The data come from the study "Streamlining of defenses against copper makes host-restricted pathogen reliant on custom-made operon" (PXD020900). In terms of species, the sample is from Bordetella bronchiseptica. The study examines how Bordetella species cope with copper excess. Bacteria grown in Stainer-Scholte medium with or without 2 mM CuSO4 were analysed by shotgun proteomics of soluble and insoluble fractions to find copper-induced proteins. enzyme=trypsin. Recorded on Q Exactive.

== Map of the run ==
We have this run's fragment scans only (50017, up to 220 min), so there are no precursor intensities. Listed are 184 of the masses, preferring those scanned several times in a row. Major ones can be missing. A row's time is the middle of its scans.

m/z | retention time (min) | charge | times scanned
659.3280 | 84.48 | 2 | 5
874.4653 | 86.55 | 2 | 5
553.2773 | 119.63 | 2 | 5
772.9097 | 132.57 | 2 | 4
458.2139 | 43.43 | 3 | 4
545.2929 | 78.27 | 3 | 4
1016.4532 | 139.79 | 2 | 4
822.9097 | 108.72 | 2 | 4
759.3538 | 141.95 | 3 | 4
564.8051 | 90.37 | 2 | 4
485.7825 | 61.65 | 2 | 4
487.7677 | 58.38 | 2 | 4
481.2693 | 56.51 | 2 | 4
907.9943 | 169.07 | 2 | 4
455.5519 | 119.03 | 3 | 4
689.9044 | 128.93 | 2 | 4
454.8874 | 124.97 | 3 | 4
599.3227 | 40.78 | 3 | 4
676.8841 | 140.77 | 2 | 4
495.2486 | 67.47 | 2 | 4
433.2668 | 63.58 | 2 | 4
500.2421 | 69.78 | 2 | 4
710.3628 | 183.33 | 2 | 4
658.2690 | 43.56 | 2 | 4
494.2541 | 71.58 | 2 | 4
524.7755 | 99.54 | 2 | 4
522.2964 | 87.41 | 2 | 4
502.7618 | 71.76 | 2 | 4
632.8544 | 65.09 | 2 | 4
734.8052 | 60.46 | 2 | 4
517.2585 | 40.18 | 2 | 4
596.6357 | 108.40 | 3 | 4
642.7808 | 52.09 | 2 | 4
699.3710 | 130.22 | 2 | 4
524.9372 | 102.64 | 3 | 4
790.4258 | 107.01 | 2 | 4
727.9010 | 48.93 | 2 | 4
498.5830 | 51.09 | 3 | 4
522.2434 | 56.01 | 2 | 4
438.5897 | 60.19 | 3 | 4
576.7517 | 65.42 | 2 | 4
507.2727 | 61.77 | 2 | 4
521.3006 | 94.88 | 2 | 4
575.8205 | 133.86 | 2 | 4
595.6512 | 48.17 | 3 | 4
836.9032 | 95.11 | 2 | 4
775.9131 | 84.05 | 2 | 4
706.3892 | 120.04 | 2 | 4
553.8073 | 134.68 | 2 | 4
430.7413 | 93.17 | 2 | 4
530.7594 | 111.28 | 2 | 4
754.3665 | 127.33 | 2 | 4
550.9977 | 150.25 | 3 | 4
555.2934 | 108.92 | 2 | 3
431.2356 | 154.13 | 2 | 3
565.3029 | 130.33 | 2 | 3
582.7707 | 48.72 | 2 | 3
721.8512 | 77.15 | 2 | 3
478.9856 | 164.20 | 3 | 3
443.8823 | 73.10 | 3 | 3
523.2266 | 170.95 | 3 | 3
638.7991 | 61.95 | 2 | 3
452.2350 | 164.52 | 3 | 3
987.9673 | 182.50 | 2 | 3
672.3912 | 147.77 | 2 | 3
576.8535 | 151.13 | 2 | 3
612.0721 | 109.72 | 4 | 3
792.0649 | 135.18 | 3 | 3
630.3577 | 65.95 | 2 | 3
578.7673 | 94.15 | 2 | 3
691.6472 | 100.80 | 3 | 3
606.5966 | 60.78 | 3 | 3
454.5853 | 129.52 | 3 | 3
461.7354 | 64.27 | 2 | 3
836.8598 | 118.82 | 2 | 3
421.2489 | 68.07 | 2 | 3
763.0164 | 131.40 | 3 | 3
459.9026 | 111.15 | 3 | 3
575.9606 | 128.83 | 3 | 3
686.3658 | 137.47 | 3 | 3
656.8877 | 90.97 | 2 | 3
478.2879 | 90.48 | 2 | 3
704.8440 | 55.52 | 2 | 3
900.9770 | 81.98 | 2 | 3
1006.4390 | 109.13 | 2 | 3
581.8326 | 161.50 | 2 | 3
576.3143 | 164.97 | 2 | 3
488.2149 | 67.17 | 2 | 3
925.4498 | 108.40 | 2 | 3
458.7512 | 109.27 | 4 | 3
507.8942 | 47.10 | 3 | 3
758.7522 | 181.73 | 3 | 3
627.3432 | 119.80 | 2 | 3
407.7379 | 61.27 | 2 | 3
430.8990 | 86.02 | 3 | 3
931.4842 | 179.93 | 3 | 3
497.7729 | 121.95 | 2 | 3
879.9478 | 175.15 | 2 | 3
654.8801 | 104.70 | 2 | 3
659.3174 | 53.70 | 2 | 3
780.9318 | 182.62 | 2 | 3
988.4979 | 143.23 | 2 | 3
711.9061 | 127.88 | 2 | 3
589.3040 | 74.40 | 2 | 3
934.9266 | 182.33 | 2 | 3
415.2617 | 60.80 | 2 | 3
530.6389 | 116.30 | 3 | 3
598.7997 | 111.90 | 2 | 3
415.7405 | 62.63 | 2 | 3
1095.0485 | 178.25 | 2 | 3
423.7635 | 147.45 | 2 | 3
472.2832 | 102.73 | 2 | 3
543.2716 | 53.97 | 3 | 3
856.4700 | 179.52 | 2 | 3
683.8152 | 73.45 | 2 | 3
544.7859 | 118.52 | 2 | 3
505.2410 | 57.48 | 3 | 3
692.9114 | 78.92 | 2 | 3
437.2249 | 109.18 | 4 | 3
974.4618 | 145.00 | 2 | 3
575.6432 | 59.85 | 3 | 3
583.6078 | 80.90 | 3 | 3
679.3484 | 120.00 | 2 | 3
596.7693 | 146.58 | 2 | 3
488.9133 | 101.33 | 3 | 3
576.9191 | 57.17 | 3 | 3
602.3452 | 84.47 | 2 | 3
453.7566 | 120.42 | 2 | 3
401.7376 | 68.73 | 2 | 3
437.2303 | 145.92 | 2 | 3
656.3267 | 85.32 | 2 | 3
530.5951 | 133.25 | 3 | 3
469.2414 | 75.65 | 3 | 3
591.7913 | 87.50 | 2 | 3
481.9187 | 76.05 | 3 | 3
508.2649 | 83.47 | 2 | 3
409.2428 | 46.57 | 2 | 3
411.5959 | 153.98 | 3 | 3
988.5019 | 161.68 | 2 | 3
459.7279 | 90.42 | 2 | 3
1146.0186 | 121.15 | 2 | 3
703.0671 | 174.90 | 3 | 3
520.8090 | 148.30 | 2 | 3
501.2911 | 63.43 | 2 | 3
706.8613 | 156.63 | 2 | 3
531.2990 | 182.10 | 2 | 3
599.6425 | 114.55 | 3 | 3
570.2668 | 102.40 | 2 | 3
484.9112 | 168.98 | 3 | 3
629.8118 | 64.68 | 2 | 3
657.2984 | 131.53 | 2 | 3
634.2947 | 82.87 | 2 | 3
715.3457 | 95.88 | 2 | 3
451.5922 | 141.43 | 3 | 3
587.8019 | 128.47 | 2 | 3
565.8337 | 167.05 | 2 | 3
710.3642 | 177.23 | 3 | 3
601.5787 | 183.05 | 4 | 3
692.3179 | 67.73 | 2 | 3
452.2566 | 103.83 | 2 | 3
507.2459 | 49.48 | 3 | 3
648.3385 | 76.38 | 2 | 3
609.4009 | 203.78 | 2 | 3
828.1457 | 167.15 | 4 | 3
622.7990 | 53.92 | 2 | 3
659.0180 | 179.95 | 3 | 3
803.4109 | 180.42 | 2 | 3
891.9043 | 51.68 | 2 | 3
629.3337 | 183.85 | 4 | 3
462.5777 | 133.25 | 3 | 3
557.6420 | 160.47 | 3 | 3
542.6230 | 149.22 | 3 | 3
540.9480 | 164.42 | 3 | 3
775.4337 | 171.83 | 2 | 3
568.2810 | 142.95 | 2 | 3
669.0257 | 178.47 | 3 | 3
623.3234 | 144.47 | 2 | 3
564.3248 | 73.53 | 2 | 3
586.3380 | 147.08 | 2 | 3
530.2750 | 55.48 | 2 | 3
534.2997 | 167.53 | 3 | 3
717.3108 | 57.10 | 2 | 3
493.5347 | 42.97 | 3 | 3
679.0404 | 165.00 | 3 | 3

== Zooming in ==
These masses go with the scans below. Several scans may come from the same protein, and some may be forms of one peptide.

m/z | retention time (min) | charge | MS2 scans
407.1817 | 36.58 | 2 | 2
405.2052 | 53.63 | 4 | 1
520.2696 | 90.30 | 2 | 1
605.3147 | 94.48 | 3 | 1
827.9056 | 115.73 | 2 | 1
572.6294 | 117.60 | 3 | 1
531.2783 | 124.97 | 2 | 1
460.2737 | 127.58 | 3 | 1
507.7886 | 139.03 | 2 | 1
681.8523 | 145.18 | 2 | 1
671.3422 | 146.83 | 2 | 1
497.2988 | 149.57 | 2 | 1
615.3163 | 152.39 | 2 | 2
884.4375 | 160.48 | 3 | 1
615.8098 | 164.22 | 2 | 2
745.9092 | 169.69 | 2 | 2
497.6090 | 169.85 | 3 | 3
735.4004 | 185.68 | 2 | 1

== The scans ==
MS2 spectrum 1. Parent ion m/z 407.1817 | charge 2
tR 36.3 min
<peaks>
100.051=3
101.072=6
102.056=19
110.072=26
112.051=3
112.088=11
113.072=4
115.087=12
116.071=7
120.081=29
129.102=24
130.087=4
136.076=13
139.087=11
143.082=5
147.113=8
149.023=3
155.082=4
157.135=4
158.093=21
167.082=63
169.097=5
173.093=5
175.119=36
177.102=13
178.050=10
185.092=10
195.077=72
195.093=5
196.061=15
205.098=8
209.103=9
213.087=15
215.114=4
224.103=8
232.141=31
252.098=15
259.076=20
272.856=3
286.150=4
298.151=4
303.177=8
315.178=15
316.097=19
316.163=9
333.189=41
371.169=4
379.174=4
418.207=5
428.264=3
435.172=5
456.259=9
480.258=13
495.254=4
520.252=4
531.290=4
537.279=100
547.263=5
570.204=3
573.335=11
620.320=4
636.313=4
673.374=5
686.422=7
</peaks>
Fragment annotation:
175.119 y1
232.141 y2
333.189 y3
480.258 y4
537.279 y5
158.093 y1-NH3
215.114 y2-NH3
315.178 y3-H2O
316.163 y3-NH3
520.252 y5-NH3
620.320 y6-CH4SO
213.087 b2-CH4SO
259.076 b2-H2O
316.097 b3-H2O
102.056 a1
177.102 internal-GF-CO
205.098 internal-GF
112.088 R-NH3 immonium
120.081 F immonium
First choice: EM[+15.9949]GFTGR
Confidence in the match: 0.99
From: FAH family protein (L490_1893, A0ABR4RDU1)

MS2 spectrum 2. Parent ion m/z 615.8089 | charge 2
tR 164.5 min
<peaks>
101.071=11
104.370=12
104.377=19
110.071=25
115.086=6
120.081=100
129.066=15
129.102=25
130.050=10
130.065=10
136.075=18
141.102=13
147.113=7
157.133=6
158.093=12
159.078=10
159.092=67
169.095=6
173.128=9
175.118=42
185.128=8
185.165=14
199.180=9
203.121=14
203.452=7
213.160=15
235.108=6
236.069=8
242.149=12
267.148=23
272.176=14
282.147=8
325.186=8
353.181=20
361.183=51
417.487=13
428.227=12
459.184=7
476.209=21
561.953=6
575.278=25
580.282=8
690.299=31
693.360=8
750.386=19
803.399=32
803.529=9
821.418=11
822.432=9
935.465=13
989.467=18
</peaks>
Fragment annotation:
175.118 y1
361.183 y3
476.209 y4
575.278 y5
690.299 y6
989.467 y8
129.066 b2
242.149 b3
428.227 b4
158.093 y1-NH3
459.184 y4-NH3
101.071 a2
157.133 internal-AI-CO
185.128 internal-AI
159.092 W immonium
First choice: GAIWLDVN[+0.9840]GER
Confidence in the match: 0.99
From: FAH family protein (L490_1893, A0ABR4RDU1)

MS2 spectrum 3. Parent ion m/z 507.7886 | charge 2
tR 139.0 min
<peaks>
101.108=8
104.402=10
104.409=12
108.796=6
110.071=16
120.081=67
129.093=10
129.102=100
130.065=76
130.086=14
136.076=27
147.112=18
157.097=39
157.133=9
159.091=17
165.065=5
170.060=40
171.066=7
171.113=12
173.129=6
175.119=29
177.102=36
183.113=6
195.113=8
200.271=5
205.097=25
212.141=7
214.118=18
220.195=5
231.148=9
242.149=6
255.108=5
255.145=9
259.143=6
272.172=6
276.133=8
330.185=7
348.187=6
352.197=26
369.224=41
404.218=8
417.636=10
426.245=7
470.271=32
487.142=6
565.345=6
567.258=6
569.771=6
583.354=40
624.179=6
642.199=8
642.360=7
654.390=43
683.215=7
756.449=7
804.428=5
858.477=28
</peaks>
Fragment annotation:
175.119 y1
272.172 y2
369.224 y3
470.271 y4
583.354 y5
654.390 y6
858.477 y8
157.097 b2
214.118 b3
255.145 y2-NH3
352.197 y3-NH3
565.345 y5-H2O
129.102 a2
177.102 internal-GF-CO
195.113 internal-PP
205.097 internal-GF
276.133 internal-GFA
120.081 F immonium
First choice: GVGFALTPPR
Confidence in the match: 0.99
From: Hydrolase (BB1518, A0A0H3LPR7)

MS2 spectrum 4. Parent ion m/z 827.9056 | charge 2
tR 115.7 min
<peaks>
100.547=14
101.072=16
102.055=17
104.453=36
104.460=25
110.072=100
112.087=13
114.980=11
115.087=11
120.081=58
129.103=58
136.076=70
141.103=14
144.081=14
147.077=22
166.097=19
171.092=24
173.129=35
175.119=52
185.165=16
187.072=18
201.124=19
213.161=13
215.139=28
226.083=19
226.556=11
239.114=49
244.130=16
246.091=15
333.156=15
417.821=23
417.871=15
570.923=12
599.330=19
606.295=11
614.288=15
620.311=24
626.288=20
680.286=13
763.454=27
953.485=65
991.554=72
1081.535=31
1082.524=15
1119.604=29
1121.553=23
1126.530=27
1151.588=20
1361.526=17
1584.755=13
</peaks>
Fragment annotation:
175.119 y1
763.454 y7
991.554 y9
1151.588 y10
201.124 b2
173.129 a2
110.072 H immonium
112.087 R-NH3 immonium
First choice: SLDTSC[+57.0215]PMGPVVVHR
Confidence in the match: 0.75
From: Hydrolase (BB1518, A0A0H3LPR7), if the peptide is right

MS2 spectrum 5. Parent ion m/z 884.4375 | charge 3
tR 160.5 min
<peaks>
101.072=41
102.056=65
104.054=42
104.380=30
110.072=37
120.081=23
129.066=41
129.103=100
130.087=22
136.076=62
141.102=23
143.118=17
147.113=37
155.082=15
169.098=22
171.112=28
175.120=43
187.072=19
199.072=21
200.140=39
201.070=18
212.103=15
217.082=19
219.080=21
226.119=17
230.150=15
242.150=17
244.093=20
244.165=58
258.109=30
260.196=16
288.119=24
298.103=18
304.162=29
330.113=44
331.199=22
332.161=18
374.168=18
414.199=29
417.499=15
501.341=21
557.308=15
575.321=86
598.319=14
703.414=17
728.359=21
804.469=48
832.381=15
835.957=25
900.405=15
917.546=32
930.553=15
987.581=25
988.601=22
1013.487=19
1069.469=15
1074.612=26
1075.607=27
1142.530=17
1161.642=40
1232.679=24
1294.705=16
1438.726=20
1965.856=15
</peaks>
Fragment annotation:
147.113 y1
244.165 y2
331.199 y3
575.321 y5
703.414 y6
804.469 y7
917.546 y8
598.319 y10++
1438.726 y13
129.066 b2
258.109 b3
728.359 b7
900.405 b9
1013.487 b10
1142.530 b11
129.103 y1-H2O
130.087 y1-NH3
557.308 y5-H2O
101.072 a2
244.093 internal-GAD
332.161 internal-PFS
102.056 E immonium
120.081 F immonium
136.076 Y immonium
First choice: GAEQDKVDGLEAGADDYITKPFSPK
Confidence in the match: 0.99
From: Phosphate regulon transcriptional regulatory protein PhoB (phoB, A0ABR4RIX6)

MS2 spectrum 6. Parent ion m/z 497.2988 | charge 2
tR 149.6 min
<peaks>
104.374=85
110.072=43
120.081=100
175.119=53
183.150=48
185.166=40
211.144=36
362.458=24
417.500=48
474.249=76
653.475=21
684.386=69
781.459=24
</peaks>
Fragment annotation:
175.119 y1
474.249 y4
684.386 y6
185.166 a2
First choice: VLPPLPMAR
Confidence in the match: 0.85
From: Hydrolase (BB1518, A0A0H3LPR7)

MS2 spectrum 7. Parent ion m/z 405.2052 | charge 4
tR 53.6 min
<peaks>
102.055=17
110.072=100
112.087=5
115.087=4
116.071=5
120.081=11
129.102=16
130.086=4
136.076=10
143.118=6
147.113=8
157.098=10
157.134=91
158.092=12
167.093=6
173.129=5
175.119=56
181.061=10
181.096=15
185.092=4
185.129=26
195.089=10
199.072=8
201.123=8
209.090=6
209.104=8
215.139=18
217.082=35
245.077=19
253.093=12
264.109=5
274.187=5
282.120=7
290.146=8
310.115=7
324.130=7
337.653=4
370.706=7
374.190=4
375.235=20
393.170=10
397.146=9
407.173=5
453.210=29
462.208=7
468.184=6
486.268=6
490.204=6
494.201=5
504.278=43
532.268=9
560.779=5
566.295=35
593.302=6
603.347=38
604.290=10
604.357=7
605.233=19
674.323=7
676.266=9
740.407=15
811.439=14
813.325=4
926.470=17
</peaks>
Fragment annotation:
175.119 y1
274.187 y2
375.235 y3
504.278 y4
603.347 y5
740.407 y6
370.706 y6++
811.439 y7
926.470 y8
532.268 y9++
560.779 y10++
374.190 y10+++
604.290 y11++
185.129 b2
158.092 y1-NH3
486.268 y4-H2O
674.323 b7-H2O
157.134 a2
157.098 internal-PS-CO
167.093 internal-GH-CO
173.129 internal-TV-CO
185.092 internal-PS
195.089 internal-GH
201.123 internal-TV
209.104 internal-AH
253.093 internal-HD
264.109 internal-SGH-H2O
282.120 internal-SGH
310.115 internal-GHD
324.130 internal-HDA
397.146 internal-SGHD
494.201 internal-PSGHD
102.055 E immonium
110.072 H immonium
112.087 R-NH3 immonium
First choice: ALEPSGHDAHVETVR
Confidence in the match: 0.99
From: Phosphate regulon transcriptional regulatory protein PhoB (phoB, A0ABR4RIX6)

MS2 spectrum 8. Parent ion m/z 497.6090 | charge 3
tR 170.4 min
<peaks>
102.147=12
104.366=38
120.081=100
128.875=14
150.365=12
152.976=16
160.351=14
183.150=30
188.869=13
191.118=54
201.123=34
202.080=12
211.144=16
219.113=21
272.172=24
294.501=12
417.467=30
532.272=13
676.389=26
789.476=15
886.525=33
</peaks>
Fragment annotation:
272.172 y2
676.389 y6
789.476 y7
886.525 y8
219.113 b2
191.118 a2
183.150 internal-PL-CO
201.123 internal-LS
211.144 internal-PL
120.081 F immonium
First choice: AFDLSAPLGPIHPR
Confidence in the match: 0.90
From: FAH family protein (L490_1893, A0ABR4RDU1)

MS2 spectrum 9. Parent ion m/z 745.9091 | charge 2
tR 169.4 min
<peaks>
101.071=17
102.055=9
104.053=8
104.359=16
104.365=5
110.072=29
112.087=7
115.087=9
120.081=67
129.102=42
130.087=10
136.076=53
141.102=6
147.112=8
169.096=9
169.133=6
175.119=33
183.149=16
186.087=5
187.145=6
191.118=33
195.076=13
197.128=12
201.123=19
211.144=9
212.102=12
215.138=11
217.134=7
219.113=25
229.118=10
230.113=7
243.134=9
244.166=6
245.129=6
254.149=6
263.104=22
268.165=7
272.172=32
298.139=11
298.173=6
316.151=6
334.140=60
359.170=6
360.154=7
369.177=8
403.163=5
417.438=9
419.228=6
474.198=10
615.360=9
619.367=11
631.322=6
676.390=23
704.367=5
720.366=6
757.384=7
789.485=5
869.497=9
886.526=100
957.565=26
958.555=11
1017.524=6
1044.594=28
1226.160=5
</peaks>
The same neutral mass as scan 8, in a different charge state. Recurring here: scan 8's b2, y2, y6 and y8.
Fragment annotation:
175.119 y1
272.172 y2
619.367 y5
676.390 y6
886.526 y8
957.565 y9
1044.594 y10
219.113 b2
334.140 b3
869.497 y8-NH3
191.118 a2
141.102 internal-AP-CO
169.096 internal-AP
183.149 internal-PL-CO
201.123 internal-LS
211.144 internal-PL
229.118 internal-DL
263.104 internal-FD
268.165 internal-PLG
298.139 internal-DLS-H2O
316.151 internal-DLS
615.360 internal-PLGPIH
110.072 H immonium
112.087 R-NH3 immonium
120.081 F immonium
First choice: AFDLSAPLGPIHPR
Confidence in the match: 0.99
From: FAH family protein (L490_1893, A0ABR4RDU1)

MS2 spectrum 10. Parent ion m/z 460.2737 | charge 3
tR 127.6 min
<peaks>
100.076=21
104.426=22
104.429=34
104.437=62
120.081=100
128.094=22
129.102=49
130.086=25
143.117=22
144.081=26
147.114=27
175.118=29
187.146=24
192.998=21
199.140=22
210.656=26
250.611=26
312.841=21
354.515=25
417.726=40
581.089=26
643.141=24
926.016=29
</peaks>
Fragment annotation: none
First choice: unassigned

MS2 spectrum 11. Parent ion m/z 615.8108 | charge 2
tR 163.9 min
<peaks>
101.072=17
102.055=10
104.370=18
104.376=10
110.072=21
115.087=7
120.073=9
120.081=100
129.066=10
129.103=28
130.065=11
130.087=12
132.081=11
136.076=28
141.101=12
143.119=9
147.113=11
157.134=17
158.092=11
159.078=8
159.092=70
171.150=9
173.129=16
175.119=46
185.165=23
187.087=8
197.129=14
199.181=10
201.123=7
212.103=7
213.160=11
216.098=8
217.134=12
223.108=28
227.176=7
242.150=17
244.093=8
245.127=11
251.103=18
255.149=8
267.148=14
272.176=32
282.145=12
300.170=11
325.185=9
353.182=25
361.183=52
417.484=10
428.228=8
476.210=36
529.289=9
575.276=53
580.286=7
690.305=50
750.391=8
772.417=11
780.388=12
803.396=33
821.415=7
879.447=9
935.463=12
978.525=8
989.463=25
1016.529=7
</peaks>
Same precursor as scan 2. Shared peaks include that scan's b3, b4, y1, y3, y4, y5, y6 and y8.
Fragment annotation:
175.119 y1
361.183 y3
476.210 y4
575.276 y5
690.305 y6
803.396 y7
989.463 y8
129.066 b2
242.150 b3
428.228 b4
158.092 y1-NH3
101.072 a2
102.055 E immonium
159.092 W immonium
First choice: GAIWLDVN[+0.9840]GER
Confidence in the match: 0.99
From: FAH family protein (L490_1893, A0ABR4RDU1)

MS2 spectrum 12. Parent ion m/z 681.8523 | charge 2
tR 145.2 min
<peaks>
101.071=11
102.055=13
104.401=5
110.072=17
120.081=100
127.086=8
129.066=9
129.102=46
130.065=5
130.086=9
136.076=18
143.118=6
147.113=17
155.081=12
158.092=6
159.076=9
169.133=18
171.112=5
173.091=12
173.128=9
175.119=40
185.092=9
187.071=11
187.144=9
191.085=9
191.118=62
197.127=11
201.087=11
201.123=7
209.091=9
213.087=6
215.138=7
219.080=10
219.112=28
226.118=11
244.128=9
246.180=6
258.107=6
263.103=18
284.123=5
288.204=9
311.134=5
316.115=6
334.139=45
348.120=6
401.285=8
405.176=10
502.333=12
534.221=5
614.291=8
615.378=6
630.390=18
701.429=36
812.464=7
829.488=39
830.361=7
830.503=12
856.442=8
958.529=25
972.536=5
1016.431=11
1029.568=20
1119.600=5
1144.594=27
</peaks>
Fragment annotation:
175.119 y1
288.204 y2
401.285 y3
502.333 y4
630.390 y5
701.429 y6
829.488 y7
958.529 y8
1029.568 y9
1144.594 y10
219.112 b2
334.139 b3
405.176 b4
534.221 b5
158.092 y1-NH3
812.464 y7-NH3
191.118 a2
159.076 internal-DA-CO
173.091 internal-AE-CO
187.071 internal-DA
187.144 internal-TL-CO
197.127 internal-TL-H2O
201.087 internal-AE
215.138 internal-TL
258.107 internal-EQ
263.103 internal-FD
316.115 internal-DAE
101.071 Q immonium
102.055 E immonium
120.081 F immonium
First choice: AFDAEQAQTLIR
Confidence in the match: 0.99
From: Phosphate regulon transcriptional regulatory protein PhoB (phoB, A0ABR4RIX6)

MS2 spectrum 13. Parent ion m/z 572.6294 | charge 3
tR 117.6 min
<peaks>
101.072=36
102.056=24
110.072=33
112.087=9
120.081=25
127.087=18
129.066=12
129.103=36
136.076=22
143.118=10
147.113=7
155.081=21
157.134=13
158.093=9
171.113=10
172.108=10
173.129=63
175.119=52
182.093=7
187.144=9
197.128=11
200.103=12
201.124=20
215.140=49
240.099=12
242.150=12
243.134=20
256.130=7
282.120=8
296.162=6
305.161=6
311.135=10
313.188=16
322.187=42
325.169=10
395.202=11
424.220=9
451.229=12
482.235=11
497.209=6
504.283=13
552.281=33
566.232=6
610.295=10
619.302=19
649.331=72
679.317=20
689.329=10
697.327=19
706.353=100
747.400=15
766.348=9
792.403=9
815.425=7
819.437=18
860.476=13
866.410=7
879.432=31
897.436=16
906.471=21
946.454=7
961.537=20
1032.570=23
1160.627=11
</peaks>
Fragment annotation:
175.119 y1
322.187 y2
451.229 y3
552.281 y4
649.331 y5
325.169 y5++
706.353 y6
819.437 y7
906.471 y8
201.124 b2
395.202 b4
482.235 b5
610.295 b6
697.327 b7
897.436 b9
158.093 y1-NH3
305.161 y2-NH3
689.329 y6-NH3
679.317 b7-H2O
792.403 b8-H2O
879.432 b9-H2O
173.129 a2
127.087 internal-GP-CO
143.118 internal-IG-CO
155.081 internal-GP
171.113 internal-IG
256.130 internal-GPT
282.120 internal-SGH
101.072 Q immonium
102.056 E immonium
110.072 H immonium
112.087 R-NH3 immonium
120.081 F immonium
First choice: LSGHSQSLSIGPTEFR
Confidence in the match: 0.99
From: Phosphate regulon transcriptional regulatory protein PhoB (phoB, A0ABR4RIX6)

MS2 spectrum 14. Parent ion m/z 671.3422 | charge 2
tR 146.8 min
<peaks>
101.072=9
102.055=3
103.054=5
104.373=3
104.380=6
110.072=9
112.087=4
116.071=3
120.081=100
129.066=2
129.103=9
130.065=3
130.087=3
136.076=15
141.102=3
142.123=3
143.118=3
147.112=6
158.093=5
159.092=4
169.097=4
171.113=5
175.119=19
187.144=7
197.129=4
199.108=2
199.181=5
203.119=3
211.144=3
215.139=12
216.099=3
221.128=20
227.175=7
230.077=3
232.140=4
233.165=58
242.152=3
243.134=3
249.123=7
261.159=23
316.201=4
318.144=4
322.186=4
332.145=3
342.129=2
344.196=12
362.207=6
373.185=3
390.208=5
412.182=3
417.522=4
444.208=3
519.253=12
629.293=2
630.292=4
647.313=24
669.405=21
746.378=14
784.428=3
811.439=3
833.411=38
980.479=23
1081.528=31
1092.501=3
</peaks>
Fragment annotation:
175.119 y1
390.208 y3
519.253 y4
647.313 y5
746.378 y6
833.411 y7
980.479 y8
1081.528 y9
261.159 b2
362.207 b3
158.093 y1-NH3
373.185 y3-NH3
344.196 b3-H2O
233.165 a2
187.144 internal-LT-CO
197.129 internal-LT-H2O
215.139 internal-LT
216.099 internal-QS
221.128 internal-TF-CO
249.123 internal-TF
444.208 internal-SVQE
101.072 Q immonium
102.055 E immonium
112.087 R-NH3 immonium
120.081 F immonium
First choice: FLTFSVQEQSR
Confidence in the match: 0.99
From: Hydrolase (BB1518, A0A0H3LPR7)

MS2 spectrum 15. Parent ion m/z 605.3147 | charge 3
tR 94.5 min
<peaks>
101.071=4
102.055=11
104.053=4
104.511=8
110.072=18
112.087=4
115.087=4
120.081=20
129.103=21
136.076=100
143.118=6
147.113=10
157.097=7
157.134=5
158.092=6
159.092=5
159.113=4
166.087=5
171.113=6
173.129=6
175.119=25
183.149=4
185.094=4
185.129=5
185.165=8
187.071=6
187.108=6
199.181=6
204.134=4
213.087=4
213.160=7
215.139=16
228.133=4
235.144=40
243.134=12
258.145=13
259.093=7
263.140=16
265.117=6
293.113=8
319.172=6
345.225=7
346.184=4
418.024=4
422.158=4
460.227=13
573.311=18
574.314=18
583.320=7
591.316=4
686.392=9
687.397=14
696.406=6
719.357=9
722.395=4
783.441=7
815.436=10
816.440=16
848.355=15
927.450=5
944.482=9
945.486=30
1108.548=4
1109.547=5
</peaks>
Fragment annotation: none
First choice: unknown
Some peaks fit a peptide that may have been co-isolated: VYEEIINNGR/2 at m/z 603.81, with y1 175.119, b2 263.140, y3 346.184, y4 460.227, y5 573.311, y6 686.392, y7 815.436, y8 944.482

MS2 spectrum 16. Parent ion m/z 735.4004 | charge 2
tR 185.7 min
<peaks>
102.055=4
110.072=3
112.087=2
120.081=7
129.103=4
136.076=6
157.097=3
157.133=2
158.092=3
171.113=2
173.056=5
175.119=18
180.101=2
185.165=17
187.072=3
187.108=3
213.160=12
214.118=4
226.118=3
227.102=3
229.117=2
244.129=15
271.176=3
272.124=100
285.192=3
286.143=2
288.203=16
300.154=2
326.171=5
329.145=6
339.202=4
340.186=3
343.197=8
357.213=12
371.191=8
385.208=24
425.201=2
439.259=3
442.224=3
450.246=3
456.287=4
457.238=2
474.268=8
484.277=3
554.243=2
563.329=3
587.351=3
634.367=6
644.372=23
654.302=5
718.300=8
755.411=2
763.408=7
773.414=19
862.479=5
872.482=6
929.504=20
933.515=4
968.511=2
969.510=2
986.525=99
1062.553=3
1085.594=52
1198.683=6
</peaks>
Fragment annotation:
175.119 y1
288.203 y2
474.268 y4
587.351 y5
644.372 y6
773.414 y7
872.482 y8
929.504 y9
986.525 y10
1085.594 y11
1198.683 y12
173.056 b2
272.124 b3
385.208 b4
484.277 b5
158.092 y1-NH3
271.176 y2-NH3
457.238 y4-NH3
755.411 y7-H2O
968.511 y10-H2O
244.129 a3
357.213 a4
129.103 internal-VG-CO
157.097 internal-VG
171.113 internal-GL
185.165 internal-VI-CO
187.072 internal-EG
213.160 internal-VI
214.118 internal-VGG
229.117 internal-VE
300.154 internal-EGL
102.055 E immonium
112.087 R-NH3 immonium
969.510 y10-H2O iso1
First choice: GDVIVGGVEGLGELR
Confidence in the match: 0.99
From: FAH family protein (L490_1893, A0ABR4RDU1)

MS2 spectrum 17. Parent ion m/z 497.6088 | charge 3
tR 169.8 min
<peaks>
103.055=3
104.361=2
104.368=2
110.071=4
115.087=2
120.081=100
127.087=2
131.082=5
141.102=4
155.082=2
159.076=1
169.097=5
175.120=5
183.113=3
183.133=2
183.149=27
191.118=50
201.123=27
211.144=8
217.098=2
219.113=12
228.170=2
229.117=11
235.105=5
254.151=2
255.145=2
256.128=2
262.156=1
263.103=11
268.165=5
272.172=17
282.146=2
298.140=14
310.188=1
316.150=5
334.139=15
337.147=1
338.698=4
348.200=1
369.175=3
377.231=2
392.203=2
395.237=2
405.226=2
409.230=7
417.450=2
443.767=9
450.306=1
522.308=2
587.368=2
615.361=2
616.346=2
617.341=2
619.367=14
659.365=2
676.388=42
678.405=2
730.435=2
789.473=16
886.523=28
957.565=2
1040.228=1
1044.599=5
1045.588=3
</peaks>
The same precursor as scan 8. The peaks in common include that scan's b2, y2, y6, y7 and y8.
Fragment annotation:
175.120 y1
272.172 y2
409.230 y3
619.367 y5
310.188 y5++
676.388 y6
338.698 y6++
789.473 y7
395.237 y7++
886.523 y8
443.767 y8++
957.565 y9
1044.599 y10
219.113 b2
334.139 b3
255.145 y2-NH3
392.203 y3-NH3
659.365 y6-NH3
191.118 a2
127.087 internal-GP-CO
131.082 internal-SA-CO
141.102 internal-AP-CO
155.082 internal-GP
159.076 internal-SA
169.097 internal-AP
183.113 internal-LS-H2O
183.149 internal-PL-CO
201.123 internal-LS
211.144 internal-PL
229.117 internal-DL
235.105 internal-FD-CO
256.128 internal-SAP
263.103 internal-FD
268.165 internal-PLG
298.140 internal-DLS-H2O
316.150 internal-DLS
348.200 internal-PIH
405.226 internal-GPIH
615.361 internal-PLGPIH
110.071 H immonium
120.081 F immonium
First choice: AFDLSAPLGPIHPR
Confidence in the match: 0.99
From: FAH family protein (L490_1893, A0ABR4RDU1)

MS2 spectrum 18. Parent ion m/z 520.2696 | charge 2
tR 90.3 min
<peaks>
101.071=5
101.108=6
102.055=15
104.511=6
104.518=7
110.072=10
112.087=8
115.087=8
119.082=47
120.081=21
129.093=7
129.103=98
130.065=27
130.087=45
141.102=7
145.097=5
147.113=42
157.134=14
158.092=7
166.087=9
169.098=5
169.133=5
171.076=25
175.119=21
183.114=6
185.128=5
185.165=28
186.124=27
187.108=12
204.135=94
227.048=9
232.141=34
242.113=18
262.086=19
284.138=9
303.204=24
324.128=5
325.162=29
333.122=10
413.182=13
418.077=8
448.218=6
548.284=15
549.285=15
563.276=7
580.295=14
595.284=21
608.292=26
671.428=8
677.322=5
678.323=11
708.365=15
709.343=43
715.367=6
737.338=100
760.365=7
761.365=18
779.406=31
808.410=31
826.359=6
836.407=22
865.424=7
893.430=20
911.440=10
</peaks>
Fragment annotation:
147.113 y1
204.135 y2
303.204 y3
325.162 b3
608.292 b5
737.338 b6
836.407 b7
893.430 b8
129.103 y1-H2O
130.087 y1-NH3
186.124 y2-H2O
187.108 y2-NH3
709.343 a6
808.410 a7
413.182 internal-PWE
101.071 Q immonium
101.108 K immonium
102.055 E immonium
112.087 R-NH3 immonium
First choice: [-17.0265]-QGRPWEVGK
Confidence in the match: 0.99
From: FAH family protein (L490_1893, A0ABR4RDU1)
Likely co-fragmented peptide: TC[+57.0215]ALFTDGR/2 at m/z 520.75, with y1 175.119, y2 232.141, b2 262.086, b3 333.122, y4 448.218, y5 595.284, y6 708.365, y7 779.406

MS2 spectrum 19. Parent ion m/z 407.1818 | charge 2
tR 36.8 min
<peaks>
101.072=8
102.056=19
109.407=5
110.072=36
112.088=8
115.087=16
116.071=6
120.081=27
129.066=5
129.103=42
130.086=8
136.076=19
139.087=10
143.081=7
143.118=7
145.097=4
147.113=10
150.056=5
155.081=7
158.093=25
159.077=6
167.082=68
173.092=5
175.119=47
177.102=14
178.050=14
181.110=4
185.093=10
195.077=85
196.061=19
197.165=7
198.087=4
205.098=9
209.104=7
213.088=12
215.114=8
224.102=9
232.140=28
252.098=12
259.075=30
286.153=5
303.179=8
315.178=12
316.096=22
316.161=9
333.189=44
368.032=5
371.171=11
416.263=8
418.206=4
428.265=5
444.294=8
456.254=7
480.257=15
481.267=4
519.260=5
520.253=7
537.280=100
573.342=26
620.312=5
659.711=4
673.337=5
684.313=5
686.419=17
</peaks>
Same precursor as scan 1. Shared peaks include that scan's y1, y2, y3, y4 and y5.
Fragment annotation:
175.119 y1
232.140 y2
333.189 y3
480.257 y4
537.280 y5
684.313 y6
158.093 y1-NH3
215.114 y2-NH3
315.178 y3-H2O
316.161 y3-NH3
520.253 y5-NH3
620.312 y6-CH4SO
213.088 b2-CH4SO
259.075 b2-H2O
316.096 b3-H2O
102.056 a1
112.088 R-NH3 immonium
120.081 F immonium
First choice: EM[+15.9949]GFTGR
Confidence in the match: 0.99
From: FAH family protein (L490_1893, A0ABR4RDU1)

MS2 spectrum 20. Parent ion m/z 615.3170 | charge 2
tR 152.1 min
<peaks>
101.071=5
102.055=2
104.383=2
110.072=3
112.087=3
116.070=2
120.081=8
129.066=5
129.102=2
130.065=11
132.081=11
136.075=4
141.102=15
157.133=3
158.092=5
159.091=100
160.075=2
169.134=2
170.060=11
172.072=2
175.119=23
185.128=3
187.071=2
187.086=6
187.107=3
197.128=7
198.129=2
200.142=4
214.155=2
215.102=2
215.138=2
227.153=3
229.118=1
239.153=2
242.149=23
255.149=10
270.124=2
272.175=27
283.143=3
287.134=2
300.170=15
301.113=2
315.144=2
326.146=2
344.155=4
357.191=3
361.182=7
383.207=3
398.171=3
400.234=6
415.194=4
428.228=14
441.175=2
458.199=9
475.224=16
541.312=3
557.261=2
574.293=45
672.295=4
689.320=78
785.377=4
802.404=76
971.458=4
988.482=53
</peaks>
Compared with scan 2, the neutral mass is about 0.98 Da lighter. Recurring here: scan 2's b2, b3, b4, y1 and y3. Shifted by that mass: that scan's y4 to 475.224, y5 to 574.293, y6 to 689.320, y8 to 988.482.
Fragment annotation:
175.119 y1
361.182 y3
475.224 y4
574.293 y5
689.320 y6
802.404 y7
988.482 y8
129.066 b2
242.149 b3
428.228 b4
541.312 b5
158.092 y1-NH3
287.134 y2-NH3
344.155 y3-NH3
458.199 y4-NH3
672.295 y6-NH3
785.377 y7-NH3
971.458 y8-NH3
101.071 a2
214.155 a3
400.234 a4
157.133 internal-AI-CO
172.072 internal-NG
185.128 internal-AI
187.071 internal-GE
187.107 internal-DV-CO
215.102 internal-DV
229.118 internal-LD
272.175 internal-IW-CO
300.170 internal-IW
301.113 internal-NGE
415.194 internal-WLD
102.055 E immonium
112.087 R-NH3 immonium
159.091 W immonium
First choice: GAIWLDVNGER
Confidence in the match: 0.99
From: FAH family protein (L490_1893, A0ABR4RDU1)

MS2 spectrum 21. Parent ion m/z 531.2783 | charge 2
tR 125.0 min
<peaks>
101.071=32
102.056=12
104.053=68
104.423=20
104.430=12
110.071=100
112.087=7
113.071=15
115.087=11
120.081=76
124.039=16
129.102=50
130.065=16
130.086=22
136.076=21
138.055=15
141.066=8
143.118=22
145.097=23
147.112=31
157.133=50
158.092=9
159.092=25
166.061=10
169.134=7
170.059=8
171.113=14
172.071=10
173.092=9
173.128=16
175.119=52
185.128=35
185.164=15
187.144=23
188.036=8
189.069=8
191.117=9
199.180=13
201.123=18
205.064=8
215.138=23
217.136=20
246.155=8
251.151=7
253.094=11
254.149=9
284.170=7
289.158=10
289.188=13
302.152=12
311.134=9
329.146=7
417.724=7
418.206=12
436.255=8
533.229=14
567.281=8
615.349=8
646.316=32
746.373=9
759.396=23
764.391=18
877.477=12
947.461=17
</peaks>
Fragment annotation:
175.119 y1
289.158 y2
418.206 y3
533.229 y4
646.316 y5
759.396 y6
947.461 y8
171.113 b2
302.152 b3
158.092 y1-NH3
143.118 a2
102.056 E immonium
104.053 M immonium
112.087 R-NH3 immonium
First choice: LGMLLDENR at M+1
Confidence in the match: 0.99
From: Hydrolase (BB1518, A0A0H3LPR7)

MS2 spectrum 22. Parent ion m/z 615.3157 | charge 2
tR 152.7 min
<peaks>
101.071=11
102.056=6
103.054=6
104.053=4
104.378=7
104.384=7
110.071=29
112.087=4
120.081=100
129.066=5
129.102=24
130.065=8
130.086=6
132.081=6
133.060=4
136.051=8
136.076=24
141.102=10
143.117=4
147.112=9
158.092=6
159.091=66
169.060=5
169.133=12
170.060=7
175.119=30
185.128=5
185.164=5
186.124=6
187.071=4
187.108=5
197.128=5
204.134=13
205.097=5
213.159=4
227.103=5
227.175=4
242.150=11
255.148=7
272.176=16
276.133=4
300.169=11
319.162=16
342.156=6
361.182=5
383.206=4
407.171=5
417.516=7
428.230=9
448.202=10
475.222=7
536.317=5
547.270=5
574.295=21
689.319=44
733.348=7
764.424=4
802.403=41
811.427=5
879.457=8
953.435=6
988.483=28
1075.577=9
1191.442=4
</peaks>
Same precursor as scan 20. The peaks in common include scan 20's b4, y1, y3, y4, y5, y6, y7 and y8.
Fragment annotation:
175.119 y1
361.182 y3
475.222 y4
574.295 y5
689.319 y6
802.403 y7
988.483 y8
129.066 b2
242.150 b3
428.230 b4
158.092 y1-NH3
101.071 a2
102.056 E immonium
112.087 R-NH3 immonium
159.091 W immonium
First choice: GAIWLDVNGER
Confidence in the match: 0.99
From: FAH family protein (L490_1893, A0ABR4RDU1)

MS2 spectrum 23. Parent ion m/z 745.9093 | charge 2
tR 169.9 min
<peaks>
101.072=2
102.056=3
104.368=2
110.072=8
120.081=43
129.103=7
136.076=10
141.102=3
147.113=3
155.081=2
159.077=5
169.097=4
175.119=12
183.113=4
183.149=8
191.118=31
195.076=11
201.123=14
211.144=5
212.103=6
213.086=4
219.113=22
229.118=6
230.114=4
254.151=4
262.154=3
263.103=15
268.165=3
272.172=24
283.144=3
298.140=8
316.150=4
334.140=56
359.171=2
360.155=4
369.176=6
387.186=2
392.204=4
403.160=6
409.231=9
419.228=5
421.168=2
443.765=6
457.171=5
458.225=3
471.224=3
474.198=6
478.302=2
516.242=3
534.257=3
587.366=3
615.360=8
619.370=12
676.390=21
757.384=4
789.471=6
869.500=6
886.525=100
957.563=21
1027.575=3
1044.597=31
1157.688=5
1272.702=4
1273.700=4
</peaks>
The same precursor as scan 9. Shared peaks include scan 9's b3, y1, y2, y5, y6, y8, y9 and y10.
Fragment annotation:
175.119 y1
272.172 y2
409.231 y3
619.370 y5
676.390 y6
789.471 y7
886.525 y8
443.765 y8++
957.563 y9
1044.597 y10
1157.688 y11
1272.702 y12
219.113 b2
334.140 b3
534.257 b5
392.204 y3-NH3
869.500 y8-NH3
1027.575 y10-NH3
516.242 b5-H2O
191.118 a2
141.102 internal-AP-CO
155.081 internal-GP
159.077 internal-SA
169.097 internal-AP
183.113 internal-LS-H2O
183.149 internal-PL-CO
201.123 internal-LS
211.144 internal-PL
229.118 internal-DL
263.103 internal-FD
268.165 internal-PLG
298.140 internal-DLS-H2O
316.150 internal-DLS
387.186 internal-DLSA
478.302 internal-PLGPI
615.360 internal-PLGPIH
110.072 H immonium
120.081 F immonium
1273.700 y12 iso1
First choice: AFDLSAPLGPIHPR
Confidence in the match: 0.99
From: FAH family protein (L490_1893, A0ABR4RDU1)

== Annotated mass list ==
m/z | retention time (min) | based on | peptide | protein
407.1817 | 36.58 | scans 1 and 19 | EM[+15.9949]GFTGR | FAH family protein (A0ABR4RDU1)
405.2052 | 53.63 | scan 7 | ALEPSGHDAHVETVR | phoB
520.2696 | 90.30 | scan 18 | [-17.0265]-QGRPWEVGK | FAH family protein (A0ABR4RDU1)
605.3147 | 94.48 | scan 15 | not assigned | -
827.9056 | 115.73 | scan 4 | SLDTSC[+57.0215]PMGPVVVHR (uncertain) | Hydrolase (A0A0H3LPR7), if the peptide is right
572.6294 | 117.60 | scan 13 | LSGHSQSLSIGPTEFR | phoB
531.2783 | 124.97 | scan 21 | LGMLLDENR at M+1 | Hydrolase (A0A0H3LPR7)
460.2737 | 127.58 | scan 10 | not assigned | -
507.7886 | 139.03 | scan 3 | GVGFALTPPR | Hydrolase (A0A0H3LPR7)
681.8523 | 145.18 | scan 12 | AFDAEQAQTLIR | phoB
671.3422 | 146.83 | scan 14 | FLTFSVQEQSR | Hydrolase (A0A0H3LPR7)
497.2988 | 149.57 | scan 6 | VLPPLPMAR | Hydrolase (A0A0H3LPR7)
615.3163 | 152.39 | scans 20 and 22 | GAIWLDVNGER | FAH family protein (A0ABR4RDU1)
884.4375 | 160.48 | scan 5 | GAEQDKVDGLEAGADDYITKPFSPK | phoB
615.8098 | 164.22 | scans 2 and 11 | GAIWLDVN[+0.9840]GER | FAH family protein (A0ABR4RDU1)
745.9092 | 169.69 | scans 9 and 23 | AFDLSAPLGPIHPR | FAH family protein (A0ABR4RDU1)
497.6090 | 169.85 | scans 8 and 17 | AFDLSAPLGPIHPR | FAH family protein (A0ABR4RDU1)
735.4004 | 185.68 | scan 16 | GDVIVGGVEGLGELR | FAH family protein (A0ABR4RDU1)

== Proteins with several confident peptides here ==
- Scans 1, 2, 8, 9, 11, 16, 17, 18, 19, 20, 22 and 23: 5 peptides of FAH family protein (L490_1893, A0ABR4RDU1). These scans cover residues 40-46, 126-148, 157-167 and 213-227 of its 231 residues.
- Scans 3, 6, 14 and 21: 4 peptides of Hydrolase (BB1518, A0A0H3LPR7). These scans cover residues 3-22, 81-89 and 271-280 of its 304 residues. Scan 4 may belong here too.
- Scans 5, 7, 12 and 13: 4 peptides of Phosphate regulon transcriptional regulatory protein PhoB (phoB, A0ABR4RIX6). These scans cover residues 32-43, 86-110, 146-161 and 205-219 of its 232 residues.